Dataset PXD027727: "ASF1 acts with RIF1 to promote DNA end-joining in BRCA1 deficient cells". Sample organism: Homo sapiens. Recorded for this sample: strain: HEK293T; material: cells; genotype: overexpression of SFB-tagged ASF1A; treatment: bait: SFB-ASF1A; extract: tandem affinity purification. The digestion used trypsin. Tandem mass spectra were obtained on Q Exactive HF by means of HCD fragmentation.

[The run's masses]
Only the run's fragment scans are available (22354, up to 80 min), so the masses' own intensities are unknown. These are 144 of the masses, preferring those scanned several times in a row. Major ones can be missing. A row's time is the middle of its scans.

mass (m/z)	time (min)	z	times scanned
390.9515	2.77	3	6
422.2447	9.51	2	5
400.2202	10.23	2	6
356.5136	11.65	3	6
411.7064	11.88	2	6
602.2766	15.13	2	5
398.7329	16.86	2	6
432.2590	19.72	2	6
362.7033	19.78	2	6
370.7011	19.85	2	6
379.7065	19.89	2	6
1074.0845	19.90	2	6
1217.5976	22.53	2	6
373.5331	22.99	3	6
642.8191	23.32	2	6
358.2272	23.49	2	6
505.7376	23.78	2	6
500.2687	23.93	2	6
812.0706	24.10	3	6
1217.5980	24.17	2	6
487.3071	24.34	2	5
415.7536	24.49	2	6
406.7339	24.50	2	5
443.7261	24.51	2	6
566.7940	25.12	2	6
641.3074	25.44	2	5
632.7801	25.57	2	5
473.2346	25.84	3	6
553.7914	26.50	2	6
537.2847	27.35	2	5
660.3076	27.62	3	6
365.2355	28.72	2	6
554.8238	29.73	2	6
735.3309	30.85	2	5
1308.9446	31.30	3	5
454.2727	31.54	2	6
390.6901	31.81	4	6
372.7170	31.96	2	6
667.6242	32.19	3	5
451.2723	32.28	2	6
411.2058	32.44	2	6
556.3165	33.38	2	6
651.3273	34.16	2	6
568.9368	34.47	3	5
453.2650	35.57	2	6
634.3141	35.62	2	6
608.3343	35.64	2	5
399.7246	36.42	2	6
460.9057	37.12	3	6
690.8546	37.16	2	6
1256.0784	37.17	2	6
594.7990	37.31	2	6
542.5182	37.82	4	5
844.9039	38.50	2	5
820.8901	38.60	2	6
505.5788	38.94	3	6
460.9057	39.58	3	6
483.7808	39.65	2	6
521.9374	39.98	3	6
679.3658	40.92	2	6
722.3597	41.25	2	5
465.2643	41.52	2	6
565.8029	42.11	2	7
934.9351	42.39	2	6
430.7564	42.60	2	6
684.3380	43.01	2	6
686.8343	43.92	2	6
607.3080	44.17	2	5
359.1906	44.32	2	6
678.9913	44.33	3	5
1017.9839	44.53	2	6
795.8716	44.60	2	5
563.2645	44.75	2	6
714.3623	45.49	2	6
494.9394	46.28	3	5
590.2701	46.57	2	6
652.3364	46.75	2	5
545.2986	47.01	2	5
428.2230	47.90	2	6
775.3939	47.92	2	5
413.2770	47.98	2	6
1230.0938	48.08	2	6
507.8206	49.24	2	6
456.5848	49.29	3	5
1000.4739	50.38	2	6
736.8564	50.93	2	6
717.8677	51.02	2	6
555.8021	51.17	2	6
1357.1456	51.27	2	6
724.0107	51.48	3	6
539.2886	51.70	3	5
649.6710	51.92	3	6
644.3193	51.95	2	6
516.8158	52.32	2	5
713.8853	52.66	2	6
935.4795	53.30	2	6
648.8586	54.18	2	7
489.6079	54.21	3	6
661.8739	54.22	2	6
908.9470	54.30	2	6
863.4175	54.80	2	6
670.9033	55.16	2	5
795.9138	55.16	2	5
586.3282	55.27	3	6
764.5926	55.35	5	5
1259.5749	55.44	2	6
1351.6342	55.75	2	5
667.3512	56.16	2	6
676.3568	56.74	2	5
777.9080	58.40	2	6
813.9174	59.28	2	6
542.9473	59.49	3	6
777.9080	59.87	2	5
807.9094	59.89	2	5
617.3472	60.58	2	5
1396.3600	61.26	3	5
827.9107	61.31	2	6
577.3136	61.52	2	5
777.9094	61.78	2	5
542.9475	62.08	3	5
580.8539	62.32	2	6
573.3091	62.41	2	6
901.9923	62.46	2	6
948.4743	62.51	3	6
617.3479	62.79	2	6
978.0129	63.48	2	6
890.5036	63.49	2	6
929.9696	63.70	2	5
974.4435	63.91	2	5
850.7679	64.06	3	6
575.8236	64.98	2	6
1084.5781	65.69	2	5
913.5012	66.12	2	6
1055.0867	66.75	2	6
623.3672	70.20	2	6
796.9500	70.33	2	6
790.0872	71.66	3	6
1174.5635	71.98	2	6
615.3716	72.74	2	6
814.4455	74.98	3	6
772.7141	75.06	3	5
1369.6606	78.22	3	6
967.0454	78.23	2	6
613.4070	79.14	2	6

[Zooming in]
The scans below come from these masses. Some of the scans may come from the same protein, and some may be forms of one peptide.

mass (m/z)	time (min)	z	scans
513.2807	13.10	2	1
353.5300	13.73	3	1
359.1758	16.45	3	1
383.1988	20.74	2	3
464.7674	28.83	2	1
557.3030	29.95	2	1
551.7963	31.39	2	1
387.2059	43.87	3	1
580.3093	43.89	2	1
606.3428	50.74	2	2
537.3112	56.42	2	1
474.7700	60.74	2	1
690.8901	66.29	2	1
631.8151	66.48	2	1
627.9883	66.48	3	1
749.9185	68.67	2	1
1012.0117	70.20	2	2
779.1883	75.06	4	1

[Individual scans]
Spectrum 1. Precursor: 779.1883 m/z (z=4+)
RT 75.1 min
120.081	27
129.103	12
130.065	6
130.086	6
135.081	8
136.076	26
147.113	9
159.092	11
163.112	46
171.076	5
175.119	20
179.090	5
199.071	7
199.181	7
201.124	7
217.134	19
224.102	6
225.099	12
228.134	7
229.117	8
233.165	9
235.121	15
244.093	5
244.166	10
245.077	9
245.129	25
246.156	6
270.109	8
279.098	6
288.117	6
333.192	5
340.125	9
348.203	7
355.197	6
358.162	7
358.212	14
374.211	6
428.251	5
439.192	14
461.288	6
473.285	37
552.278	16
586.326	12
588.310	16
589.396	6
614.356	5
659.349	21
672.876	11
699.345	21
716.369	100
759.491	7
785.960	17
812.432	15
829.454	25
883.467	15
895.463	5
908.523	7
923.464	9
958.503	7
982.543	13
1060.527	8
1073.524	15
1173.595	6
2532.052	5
Assignments:
y1 +R	175.119
y2 +A	246.156
y3 +Q	374.211
y4 +V	473.285
y5 +D	588.310
y6 +A	659.349
y7 +G	716.369
y8 +I	829.454
y9 +E	958.503
y10 +D	1073.524
b2 +HS	225.099
b3 +D	340.125
b4 +V	439.192
b5 +L	552.278
b6 +F	699.345
b7 +L	812.432
b8 +A	883.467
b9 +V	982.543
b12 2+ +KPH	672.876
b14 2+ +II	785.960
internal LD-CO	201.124
internal PF-CO	217.134
internal VQ	228.134
internal LD	229.117
internal PH	235.121
internal GAD	244.093
internal DE	245.077
internal PF	245.129
internal PHI	348.203
internal LDE	358.162
internal IPF	358.212
internal PHII	461.288
internal PFILD	586.326
Imm-F	120.081
Rank 1: HSDVLFLAVKPHIIPFILDEIGADVQAR
Assignment confidence: 99%
Source protein: Pyrroline-5-carboxylate reductase 2 (PYCR2, Q96C36)

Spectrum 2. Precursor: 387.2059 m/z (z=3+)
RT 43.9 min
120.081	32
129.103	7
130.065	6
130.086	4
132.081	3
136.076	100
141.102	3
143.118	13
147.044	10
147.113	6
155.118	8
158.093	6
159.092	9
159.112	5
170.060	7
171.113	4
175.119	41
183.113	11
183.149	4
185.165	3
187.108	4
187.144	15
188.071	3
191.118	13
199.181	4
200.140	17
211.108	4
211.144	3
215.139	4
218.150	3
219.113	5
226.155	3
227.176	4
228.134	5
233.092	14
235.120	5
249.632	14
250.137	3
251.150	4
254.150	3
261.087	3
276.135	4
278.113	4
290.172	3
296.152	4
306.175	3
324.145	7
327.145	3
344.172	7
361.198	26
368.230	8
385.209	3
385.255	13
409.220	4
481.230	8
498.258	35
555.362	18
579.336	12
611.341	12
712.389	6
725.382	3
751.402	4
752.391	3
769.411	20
Assignments:
y1 +R	175.119
y2 +W	361.198
y3 +H	498.258
y3 2+	249.632
y4 +I	611.341
y4 2+	306.175
y5 +T	712.389
y6 +G	769.411
y6 2+	385.209
b2 +YN	278.113
y1-NH3	158.093
y2-NH3	344.172
y3-NH3	481.230
y6-H2O	751.402
y6-NH3	752.391
b2-NH3	261.087
internal LG-CO	143.118
internal LG	171.113
internal TI-CO	187.144
internal NL-CO	200.140
internal TI	215.139
internal NL	228.134
internal IH	251.150
internal HW-CO	296.152
internal HW	324.145
internal GTIH	409.220
Imm-Y	136.076
Imm-W	159.092
Rank 1: YNLGTIHWR
Assignment confidence: 99%
Source protein: Tonsoku-like protein (TONSL, Q96HA7)

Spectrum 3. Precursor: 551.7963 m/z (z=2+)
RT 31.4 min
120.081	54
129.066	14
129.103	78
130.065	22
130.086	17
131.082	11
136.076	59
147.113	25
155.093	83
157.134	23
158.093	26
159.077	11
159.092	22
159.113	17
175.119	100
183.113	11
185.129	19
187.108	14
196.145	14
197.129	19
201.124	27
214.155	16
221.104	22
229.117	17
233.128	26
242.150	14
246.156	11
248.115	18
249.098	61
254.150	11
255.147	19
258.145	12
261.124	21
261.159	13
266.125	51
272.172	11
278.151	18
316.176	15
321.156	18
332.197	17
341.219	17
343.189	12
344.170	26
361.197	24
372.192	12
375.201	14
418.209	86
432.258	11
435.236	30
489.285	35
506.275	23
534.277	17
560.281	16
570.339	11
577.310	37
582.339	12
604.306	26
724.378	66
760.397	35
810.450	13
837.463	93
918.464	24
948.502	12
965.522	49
Assignments:
y1 +R	175.119
y3 +PY	435.236
y4 +A	506.275
y5 +A	577.310
y6 +F	724.378
y7 +L	837.463
y8 +Q	965.522
b2 +HQ	266.125
y1-NH3	158.093
y2-NH3	321.156
y3-NH3	418.209
y5-NH3	560.281
y8-NH3	948.502
b2-H2O	248.115
b2-NH3	249.098
b3-H2O	361.197
internal QL-CO	214.155
internal PY-CO	233.128
internal QL	242.150
internal PY	261.124
internal LF	261.159
internal LFA	332.197
Imm-F	120.081
Imm-Y	136.076
Rank 1: HQLFAAPYR
Assignment confidence: 99%
Source protein: Atrophin-1 (ATN1, P54259)

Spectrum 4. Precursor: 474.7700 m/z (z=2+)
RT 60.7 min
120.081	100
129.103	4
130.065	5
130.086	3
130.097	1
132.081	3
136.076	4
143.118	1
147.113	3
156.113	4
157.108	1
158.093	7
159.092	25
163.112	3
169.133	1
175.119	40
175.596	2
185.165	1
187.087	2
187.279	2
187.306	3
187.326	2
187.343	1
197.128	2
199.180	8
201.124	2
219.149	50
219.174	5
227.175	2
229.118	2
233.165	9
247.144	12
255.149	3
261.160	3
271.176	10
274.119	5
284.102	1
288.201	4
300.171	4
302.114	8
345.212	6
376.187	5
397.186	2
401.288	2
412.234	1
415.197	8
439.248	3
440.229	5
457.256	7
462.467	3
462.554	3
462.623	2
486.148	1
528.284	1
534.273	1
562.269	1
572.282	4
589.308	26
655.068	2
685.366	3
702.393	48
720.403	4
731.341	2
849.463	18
Assignments:
y1 +R	175.119
y2 +L	288.201
y4 +DW	589.308
y5 +L	702.393
y6 +F	849.463
b2 +VF	247.144
y1-H2O	157.108
y1-NH3	158.093
y2-NH3	271.176
y3-NH3	457.256
y4-NH3	572.282
y5-NH3	685.366
a2	219.149
internal LD-CO	201.124
internal LD	229.118
internal FL-CO	233.165
internal FL	261.160
internal DW-CO	274.119
internal WL	300.171
internal DW	302.114
internal FLD	376.187
internal LDW	415.197
internal LDWL	528.284
internal FLDW	562.269
Imm-F	120.081
Imm-W	159.092
Rank 1: VFLDWLR
Assignment confidence: 99%
Source protein: Nonsense-mediated mRNA decay factor SMG5 (SMG5, Q9UPR3)

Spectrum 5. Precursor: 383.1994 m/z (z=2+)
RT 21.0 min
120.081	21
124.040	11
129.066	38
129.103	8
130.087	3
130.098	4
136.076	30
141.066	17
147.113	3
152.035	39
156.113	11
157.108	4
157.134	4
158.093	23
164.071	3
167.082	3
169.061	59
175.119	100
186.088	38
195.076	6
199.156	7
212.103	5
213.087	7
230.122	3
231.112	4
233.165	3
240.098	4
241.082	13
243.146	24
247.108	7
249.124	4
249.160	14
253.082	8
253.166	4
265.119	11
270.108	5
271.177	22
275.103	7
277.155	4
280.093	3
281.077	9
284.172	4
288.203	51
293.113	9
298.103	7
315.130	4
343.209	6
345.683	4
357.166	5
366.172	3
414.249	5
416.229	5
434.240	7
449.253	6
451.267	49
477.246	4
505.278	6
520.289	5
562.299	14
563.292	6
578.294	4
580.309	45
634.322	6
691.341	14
Assignments:
y1 +R	175.119
y1-H2O	157.108
y1-NH3	158.093
Imm-Y	136.076
Rank 1: YVPSSGR
Assignment confidence: 60%
Alternatives: another sequence or form (confidence 40%)
Source protein: Synaptotagmin-8 (SYT8, Q8NBV8), if the peptide is right

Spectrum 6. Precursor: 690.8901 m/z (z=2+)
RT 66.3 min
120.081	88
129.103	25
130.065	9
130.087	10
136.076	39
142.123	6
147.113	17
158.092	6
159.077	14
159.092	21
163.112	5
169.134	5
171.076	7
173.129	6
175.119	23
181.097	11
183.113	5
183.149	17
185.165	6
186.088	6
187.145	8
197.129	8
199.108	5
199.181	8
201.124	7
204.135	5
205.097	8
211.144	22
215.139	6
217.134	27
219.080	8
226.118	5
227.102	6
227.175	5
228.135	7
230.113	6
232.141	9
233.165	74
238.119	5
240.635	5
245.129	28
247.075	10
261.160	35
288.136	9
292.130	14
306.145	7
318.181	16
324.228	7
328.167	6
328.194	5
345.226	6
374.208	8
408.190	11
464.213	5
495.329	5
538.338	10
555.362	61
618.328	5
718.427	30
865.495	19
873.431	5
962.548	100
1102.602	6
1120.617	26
Assignments:
y1 +R	175.119
y2 +G	232.141
y3 +I	345.226
y5 +PL	555.362
y6 +Y	718.427
y7 +F	865.495
y8 +P	962.548
y10 +GT	1120.617
b2 +LF	261.160
b3 +G	318.181
y1-NH3	158.092
y5-NH3	538.338
y10-H2O	1102.602
a2	233.165
internal GT	159.077
internal TP-H2O	181.097
internal PL-CO	183.149
internal TP	199.108
internal LI-CO	199.181
internal FG	205.097
internal PL	211.144
internal PF-CO	217.134
internal LI	227.175
internal PF	245.129
internal FGT-H2O	288.136
internal FGT	306.145
internal PLI	324.228
internal YPL	374.208
internal PFY	408.190
internal PFYPL	618.328
Imm-F	120.081
Imm-Y	136.076
Rank 1: LFGTPFYPLIGR
Assignment confidence: 99%
Source protein: Terminal uridylyltransferase 4 (TUT4, Q5TAX3)

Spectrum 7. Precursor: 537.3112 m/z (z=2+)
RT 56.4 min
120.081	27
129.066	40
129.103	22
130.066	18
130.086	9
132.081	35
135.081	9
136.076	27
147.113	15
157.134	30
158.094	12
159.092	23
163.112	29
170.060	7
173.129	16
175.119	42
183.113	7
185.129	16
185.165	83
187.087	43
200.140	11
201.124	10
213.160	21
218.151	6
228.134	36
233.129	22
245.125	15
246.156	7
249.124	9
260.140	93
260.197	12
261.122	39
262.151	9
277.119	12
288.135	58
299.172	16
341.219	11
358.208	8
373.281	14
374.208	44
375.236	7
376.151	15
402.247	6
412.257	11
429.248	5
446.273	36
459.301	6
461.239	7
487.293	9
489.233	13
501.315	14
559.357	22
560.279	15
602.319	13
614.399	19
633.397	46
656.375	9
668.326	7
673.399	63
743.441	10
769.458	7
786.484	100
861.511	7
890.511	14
Assignments:
y1 +R	175.119
y2 +S	262.151
y3 +L	375.236
y4 +A	446.273
y5 +I	559.357
y6 +N	673.399
y7 +L	786.484
b2 +TW	288.135
y1-NH3	158.094
y2-NH3	245.125
y3-NH3	358.208
y4-NH3	429.248
y6-NH3	656.375
y7-NH3	769.458
a2	260.140
internal NIA	299.172
internal LNI	341.219
internal LNIA	412.257
Imm-W	159.092
Rank 1: TWLNIALSR
Assignment confidence: 99%
Source protein: Tonsoku-like protein (TONSL, Q96HA7)

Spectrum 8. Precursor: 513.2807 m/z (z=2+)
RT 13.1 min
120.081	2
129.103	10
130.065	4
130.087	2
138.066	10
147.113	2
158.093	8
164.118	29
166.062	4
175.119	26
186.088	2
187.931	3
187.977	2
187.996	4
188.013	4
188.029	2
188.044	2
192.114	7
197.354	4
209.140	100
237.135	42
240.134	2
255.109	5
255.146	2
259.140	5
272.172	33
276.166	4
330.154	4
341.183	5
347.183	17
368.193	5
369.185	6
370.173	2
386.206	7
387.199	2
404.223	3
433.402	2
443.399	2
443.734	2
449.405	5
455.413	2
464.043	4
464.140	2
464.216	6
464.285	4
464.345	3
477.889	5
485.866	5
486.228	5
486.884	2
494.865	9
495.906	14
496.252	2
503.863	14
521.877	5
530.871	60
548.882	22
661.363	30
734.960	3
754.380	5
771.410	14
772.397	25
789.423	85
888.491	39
Assignments:
y1 +R	175.119
y2 +T	276.166
y3 +Q	404.223
y6 +GSL	661.363
y7 +Q	789.423
y8 +V	888.491
b2 +HV	237.135
y1-NH3	158.093
y2-NH3	259.140
y3-NH3	387.199
y7-H2O	771.410
y7-NH3	772.397
y7-H2O 2+	386.206
b3-H2O	347.183
a2	209.140
internal QG	186.088
Rank 1: HVQGSLQTR
Assignment confidence: 99%
Source protein: Integrator complex subunit 6 (INTS6, Q9UL03)

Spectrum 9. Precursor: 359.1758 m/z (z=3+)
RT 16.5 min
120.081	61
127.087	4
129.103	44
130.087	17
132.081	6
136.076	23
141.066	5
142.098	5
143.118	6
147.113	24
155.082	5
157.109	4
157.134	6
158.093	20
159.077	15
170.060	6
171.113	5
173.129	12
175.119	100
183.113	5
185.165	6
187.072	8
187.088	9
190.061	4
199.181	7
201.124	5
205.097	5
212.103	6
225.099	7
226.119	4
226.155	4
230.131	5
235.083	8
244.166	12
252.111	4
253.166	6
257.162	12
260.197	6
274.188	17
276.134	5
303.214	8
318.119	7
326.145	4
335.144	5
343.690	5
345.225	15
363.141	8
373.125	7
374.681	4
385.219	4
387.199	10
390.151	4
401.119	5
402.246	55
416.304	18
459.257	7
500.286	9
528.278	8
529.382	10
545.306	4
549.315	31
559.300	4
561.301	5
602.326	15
Assignments:
y1 +R	175.119
y2 +V	274.188
y3 +A	345.225
y4 +G	402.246
y5 +F	549.315
y6 2+ +H	343.690
y1-H2O	157.109
y1-NH3	158.093
y2-NH3	257.162
y4-NH3	385.219
b2-CH4SO	212.103
b3-CH4SO	326.145
internal AV-CO	143.118
internal AV	171.113
internal FG	205.097
internal NH	252.111
internal FGA	276.134
Imm-F	120.081
Rank 1: M(ox)QNHFGAVR
Assignment confidence: 99%
Source protein: Nucleoporin p54 (NUP54, Q7Z3B4)

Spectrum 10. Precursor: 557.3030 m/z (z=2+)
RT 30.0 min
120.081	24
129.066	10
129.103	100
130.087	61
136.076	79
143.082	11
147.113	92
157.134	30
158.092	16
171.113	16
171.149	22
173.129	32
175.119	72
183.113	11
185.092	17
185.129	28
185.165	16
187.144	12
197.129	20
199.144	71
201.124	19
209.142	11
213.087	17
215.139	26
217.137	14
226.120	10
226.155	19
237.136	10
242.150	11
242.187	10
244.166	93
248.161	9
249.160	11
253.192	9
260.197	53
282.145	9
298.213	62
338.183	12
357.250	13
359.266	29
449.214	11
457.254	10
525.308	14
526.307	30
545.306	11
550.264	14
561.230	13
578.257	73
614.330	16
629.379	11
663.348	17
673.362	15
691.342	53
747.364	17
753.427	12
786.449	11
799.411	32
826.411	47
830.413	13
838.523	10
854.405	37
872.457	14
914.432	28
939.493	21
Assignments:
y1 +K	147.113
y2 +L	260.197
b3 +RYE	449.214
b4 +E	578.257
b5 +I	691.342
b6 +Y	854.405
y1-H2O	129.103
y1-NH3	130.087
y2-H2O	242.187
b4-NH3	561.230
a4	550.264
a5	663.348
a6	826.411
Imm-Y	136.076
Rank 1: RYEEIYLK
Assignment confidence: 99%
Source protein: Retinoblastoma-associated protein (RB1, P06400)

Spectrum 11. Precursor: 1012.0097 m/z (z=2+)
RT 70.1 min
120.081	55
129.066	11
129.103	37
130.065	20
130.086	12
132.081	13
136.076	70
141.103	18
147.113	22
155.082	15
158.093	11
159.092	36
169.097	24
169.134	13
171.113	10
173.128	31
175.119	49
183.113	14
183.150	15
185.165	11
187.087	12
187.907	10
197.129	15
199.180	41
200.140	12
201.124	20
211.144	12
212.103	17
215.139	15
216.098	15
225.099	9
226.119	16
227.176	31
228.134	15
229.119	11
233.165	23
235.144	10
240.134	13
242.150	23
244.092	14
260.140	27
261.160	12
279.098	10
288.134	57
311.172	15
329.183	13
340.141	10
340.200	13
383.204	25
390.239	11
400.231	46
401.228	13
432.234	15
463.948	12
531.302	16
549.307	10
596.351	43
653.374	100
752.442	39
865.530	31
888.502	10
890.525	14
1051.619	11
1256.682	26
Assignments:
y1 +R	175.119
y3 +WA	432.234
y4 +V	531.302
y7 +LFV	890.525
b2 +TW	288.134
y1-NH3	158.093
y11-CH4SO	1256.682
b3-H2O	383.204
a2	260.140
internal ITN-H2O	311.172
internal ITN	329.183
Imm-F	120.081
Imm-W	159.092
Rank 1: TWITNSPM(ox)ADLFVVWAR
Assignment confidence: 90%
Source protein: Glutaryl-CoA dehydrogenase, mitochondrial (GCDH, Q92947)

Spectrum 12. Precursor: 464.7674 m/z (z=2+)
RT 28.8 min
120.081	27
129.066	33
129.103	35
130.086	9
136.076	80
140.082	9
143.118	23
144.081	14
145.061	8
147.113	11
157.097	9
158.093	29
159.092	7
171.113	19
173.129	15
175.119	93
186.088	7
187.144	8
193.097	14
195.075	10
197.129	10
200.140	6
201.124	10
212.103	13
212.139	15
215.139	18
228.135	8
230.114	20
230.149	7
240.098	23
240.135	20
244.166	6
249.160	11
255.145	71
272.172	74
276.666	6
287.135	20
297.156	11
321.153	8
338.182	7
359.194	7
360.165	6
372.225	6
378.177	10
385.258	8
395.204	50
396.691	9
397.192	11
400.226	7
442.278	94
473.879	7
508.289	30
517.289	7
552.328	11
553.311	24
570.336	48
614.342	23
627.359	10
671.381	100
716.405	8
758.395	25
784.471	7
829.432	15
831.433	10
Assignments:
y1 +R	175.119
y2 +P	272.172
y3 +I	385.258
y4 +G	442.278
y5 +Q	570.336
y6 +T	671.381
y7 +I	784.471
b2 +GS	145.061
b4 +IT	359.194
y1-NH3	158.093
y2-NH3	255.145
y5-NH3	553.311
b3-H2O	240.135
a3	230.149
internal GI-CO	143.118
internal GI	171.113
internal SI-CO	173.129
internal QG	186.088
internal IT-CO	187.144
internal IT-H2O	197.129
internal SI	201.124
internal TQ-H2O	212.103
internal IT	215.139
internal TQ	230.114
internal TQG	287.135
Rank 1: GSITQGIPR
Assignment confidence: 99%
Source protein: Nuclear receptor corepressor 2 (NCOR2, Q9Y618)

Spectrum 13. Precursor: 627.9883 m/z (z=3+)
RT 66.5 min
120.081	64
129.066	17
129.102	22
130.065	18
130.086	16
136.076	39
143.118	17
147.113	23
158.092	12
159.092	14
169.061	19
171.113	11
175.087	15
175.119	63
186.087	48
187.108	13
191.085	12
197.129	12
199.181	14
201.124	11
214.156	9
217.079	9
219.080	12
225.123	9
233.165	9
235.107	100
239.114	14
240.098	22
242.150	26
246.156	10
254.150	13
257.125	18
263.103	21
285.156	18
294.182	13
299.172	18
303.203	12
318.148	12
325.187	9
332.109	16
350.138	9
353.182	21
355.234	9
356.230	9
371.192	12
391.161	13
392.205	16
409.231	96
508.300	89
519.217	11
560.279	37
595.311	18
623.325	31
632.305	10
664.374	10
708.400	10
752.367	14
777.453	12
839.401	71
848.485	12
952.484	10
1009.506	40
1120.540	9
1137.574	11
Assignments:
y1 +R	175.119
y3 +PH	409.231
y4 +V	508.300
y5 +D	623.325
y6 +E	752.367
y7 +S	839.401
y8 +I	952.484
y9 +G	1009.506
y10 +Q	1137.574
b2 +DF	263.103
b3 +Q	391.161
b4 +Q	519.217
b5 +L	632.305
y1-NH3	158.092
y3-NH3	392.205
y10-NH3	1120.540
y10-H2O 2+	560.279
a2	235.107
internal GI-CO	143.118
internal GI	171.113
internal QG	186.087
internal VP	197.129
internal IS	201.124
internal QL-CO	214.156
internal QL	242.150
internal QQ	257.125
internal LQG	299.172
internal SED	332.109
internal QLL	355.234
Imm-F	120.081
Rank 1: DFQQLLQGISEDVPHR
Assignment confidence: 99%
Source protein: Integrator complex subunit 6 (INTS6, Q9UL03)

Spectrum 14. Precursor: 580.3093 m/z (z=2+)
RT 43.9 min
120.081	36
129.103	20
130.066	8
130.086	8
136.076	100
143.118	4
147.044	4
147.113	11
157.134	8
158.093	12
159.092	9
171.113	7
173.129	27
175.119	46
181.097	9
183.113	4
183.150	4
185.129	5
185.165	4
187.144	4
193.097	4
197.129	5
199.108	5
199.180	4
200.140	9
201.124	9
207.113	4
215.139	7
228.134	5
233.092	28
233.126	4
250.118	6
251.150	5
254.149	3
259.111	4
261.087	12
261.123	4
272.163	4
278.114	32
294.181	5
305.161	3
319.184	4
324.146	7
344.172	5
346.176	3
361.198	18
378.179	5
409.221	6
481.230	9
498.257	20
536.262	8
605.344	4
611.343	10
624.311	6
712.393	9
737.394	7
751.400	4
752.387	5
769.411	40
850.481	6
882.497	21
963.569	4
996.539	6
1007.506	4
Same neutral mass as scan 2, at another charge and at about the same time. Shared peaks include that scan's b2, y1, y2, y3, y4, y5 and y6.
Assignments:
y1 +R	175.119
y2 +W	361.198
y3 +H	498.257
y4 +I	611.343
y5 +T	712.393
y6 +G	769.411
y7 +L	882.497
y8 +N	996.539
b2 +YN	278.114
y1-NH3	158.093
y2-NH3	344.172
y3-NH3	481.230
y6-H2O	751.400
y6-NH3	752.387
b2-NH3	261.087
a2	250.118
internal LG-CO	143.118
internal LG	171.113
internal TI-CO	187.144
internal TI-H2O	197.129
internal NL-CO	200.140
internal TI	215.139
internal NL	228.134
internal IH	251.150
internal LGT-H2O	254.149
internal LGT	272.163
internal HW	324.146
internal GTIH	409.221
Imm-Y	136.076
Imm-W	159.092
Rank 1: YNLGTIHWR
Assignment confidence: 90%
Source protein: Tonsoku-like protein (TONSL, Q96HA7)

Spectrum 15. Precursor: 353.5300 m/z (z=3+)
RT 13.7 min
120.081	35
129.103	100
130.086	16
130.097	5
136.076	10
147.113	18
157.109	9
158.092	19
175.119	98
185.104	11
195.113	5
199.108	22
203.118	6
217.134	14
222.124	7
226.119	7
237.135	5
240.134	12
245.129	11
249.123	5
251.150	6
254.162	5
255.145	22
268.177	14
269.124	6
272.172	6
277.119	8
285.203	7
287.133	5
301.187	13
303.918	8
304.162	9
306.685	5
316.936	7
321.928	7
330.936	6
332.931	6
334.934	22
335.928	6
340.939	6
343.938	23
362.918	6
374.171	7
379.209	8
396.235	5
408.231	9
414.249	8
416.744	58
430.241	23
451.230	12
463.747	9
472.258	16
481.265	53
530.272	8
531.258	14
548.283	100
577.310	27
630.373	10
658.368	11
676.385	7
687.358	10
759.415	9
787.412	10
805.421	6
Assignments:
y1 +R	175.119
y2 +E	304.162
y3 +F	451.230
y3 2+	226.119
y4 +P	548.283
y6 2+ +KR	416.744
y7 2+ +E	481.265
y1-H2O	157.109
y1-NH3	158.092
y2-NH3	287.133
y4-H2O	530.272
y4-NH3	531.258
y5-NH3	687.358
y6-NH3 2+	408.231
y7-H2O 2+	472.258
a2	199.108
internal PF-CO	217.134
internal PF	245.129
internal FE-CO	249.123
internal RP	254.162
internal FE	277.119
internal KR	285.203
internal PFE	374.171
internal EKR-H2O	396.235
internal EKR	414.249
Imm-F	120.081
Rank 1: PEKRPFER
Assignment confidence: 99%
Source protein: Puromycin-sensitive aminopeptidase (NPEPPS, P55786) (or a close relative)

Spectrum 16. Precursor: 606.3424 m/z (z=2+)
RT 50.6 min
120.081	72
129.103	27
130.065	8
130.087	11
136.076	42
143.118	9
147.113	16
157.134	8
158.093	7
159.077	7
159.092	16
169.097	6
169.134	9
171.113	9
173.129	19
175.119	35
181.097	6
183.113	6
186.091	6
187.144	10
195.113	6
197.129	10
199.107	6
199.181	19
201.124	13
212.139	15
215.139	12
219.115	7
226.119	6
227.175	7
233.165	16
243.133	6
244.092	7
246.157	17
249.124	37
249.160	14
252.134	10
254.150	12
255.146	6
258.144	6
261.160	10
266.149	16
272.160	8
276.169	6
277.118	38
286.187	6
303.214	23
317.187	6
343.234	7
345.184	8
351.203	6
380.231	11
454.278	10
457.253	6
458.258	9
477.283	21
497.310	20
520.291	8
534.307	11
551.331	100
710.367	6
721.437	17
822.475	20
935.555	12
Assignments: -
Rank 1: no confident match

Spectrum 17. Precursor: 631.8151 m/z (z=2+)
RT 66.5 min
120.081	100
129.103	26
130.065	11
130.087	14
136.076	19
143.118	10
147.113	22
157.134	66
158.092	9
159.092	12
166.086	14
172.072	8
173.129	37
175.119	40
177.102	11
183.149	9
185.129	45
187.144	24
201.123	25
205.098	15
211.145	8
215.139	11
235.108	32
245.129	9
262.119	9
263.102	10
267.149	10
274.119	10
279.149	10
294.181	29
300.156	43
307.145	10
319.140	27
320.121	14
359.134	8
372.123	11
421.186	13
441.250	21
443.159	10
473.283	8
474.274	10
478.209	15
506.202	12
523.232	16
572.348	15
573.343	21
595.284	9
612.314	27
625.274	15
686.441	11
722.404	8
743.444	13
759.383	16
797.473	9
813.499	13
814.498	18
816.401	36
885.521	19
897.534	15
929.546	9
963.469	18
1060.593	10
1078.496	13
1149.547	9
Assignments:
y1 +K	147.113
y2 +F	294.181
y3 +F	441.250
y5 +GN	612.314
y6 +F	759.383
y7 +G	816.401
y8 +F	963.469
y9 +D	1078.496
y10 +A	1149.547
b2 +IA	185.129
b3 +D	300.156
y1-H2O	129.103
y1-NH3	130.087
y5-NH3	595.284
a2	157.134
internal GFG	262.119
internal FGN	319.140
Imm-F	120.081
Rank 1: IADFGFGNFFK
Assignment confidence: 99%
Source protein: Serine/threonine-protein kinase SIK2 (SIK2, Q9H0K1)

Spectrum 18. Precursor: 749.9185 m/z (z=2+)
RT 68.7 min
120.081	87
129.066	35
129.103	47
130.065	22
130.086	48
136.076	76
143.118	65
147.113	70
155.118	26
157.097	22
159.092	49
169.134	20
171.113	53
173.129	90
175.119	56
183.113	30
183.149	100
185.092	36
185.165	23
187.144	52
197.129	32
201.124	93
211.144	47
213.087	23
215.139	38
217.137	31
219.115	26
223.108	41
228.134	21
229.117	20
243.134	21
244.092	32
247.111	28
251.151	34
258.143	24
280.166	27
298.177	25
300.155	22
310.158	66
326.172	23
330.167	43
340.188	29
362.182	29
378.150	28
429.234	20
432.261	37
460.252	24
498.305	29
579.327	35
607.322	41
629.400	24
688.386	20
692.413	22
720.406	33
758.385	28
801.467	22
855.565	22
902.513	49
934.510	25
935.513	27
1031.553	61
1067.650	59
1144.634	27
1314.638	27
Assignments:
y1 +K	147.113
y3 +WV	432.261
y5 +QQ	688.386
y6 +L	801.467
y7 +T	902.513
y8 +E	1031.553
y9 +L	1144.634
b2 +GL	171.113
b3 +S	258.143
y1-H2O	129.103
y1-NH3	130.086
a2	143.118
internal LSP-H2O	280.166
internal LSP	298.177
internal PLE	340.188
Imm-W	159.092
Rank 1: GLSPLETLQQWVK
Assignment confidence: 99%
Source protein: Tonsoku-like protein (TONSL, Q96HA7)

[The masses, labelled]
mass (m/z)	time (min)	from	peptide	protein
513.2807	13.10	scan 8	HVQGSLQTR	INTS6
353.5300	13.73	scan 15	PEKRPFER	NPEPPS (or a close relative)
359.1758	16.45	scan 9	M(ox)QNHFGAVR	NUP54
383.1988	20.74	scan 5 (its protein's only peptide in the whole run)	YVPSSGR (uncertain)	SYT8, if the peptide is right (rests on one peptide)
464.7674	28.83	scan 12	GSITQGIPR	NCOR2
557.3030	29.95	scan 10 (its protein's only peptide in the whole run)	RYEEIYLK	RB1 (rests on one peptide)
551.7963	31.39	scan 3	HQLFAAPYR	ATN1
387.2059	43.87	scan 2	YNLGTIHWR	TONSL
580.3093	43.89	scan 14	YNLGTIHWR	TONSL
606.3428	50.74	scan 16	unlabelled	-
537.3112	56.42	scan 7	TWLNIALSR	TONSL
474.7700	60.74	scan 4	VFLDWLR	SMG5
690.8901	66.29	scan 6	LFGTPFYPLIGR	TUT4
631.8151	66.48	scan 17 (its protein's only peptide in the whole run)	IADFGFGNFFK	SIK2 (rests on one peptide)
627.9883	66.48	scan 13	DFQQLLQGISEDVPHR	INTS6
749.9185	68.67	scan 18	GLSPLETLQQWVK	TONSL
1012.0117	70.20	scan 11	TWITNSPM(ox)ADLFVVWAR	GCDH
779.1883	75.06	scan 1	HSDVLFLAVKPHIIPFILDEIGADVQAR	PYCR2

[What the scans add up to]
- Scans 2, 7, 14 and 18: 3 peptides of Tonsoku-like protein (TONSL, Q96HA7). These scans cover residues 206-214, 392-400 and 631-643 of its 1378 residues.
- Scans 8 and 13: 2 peptides of Integrator complex subunit 6 (INTS6, Q9UL03). These scans cover residues 500-515 and 836-844 of its 887 residues.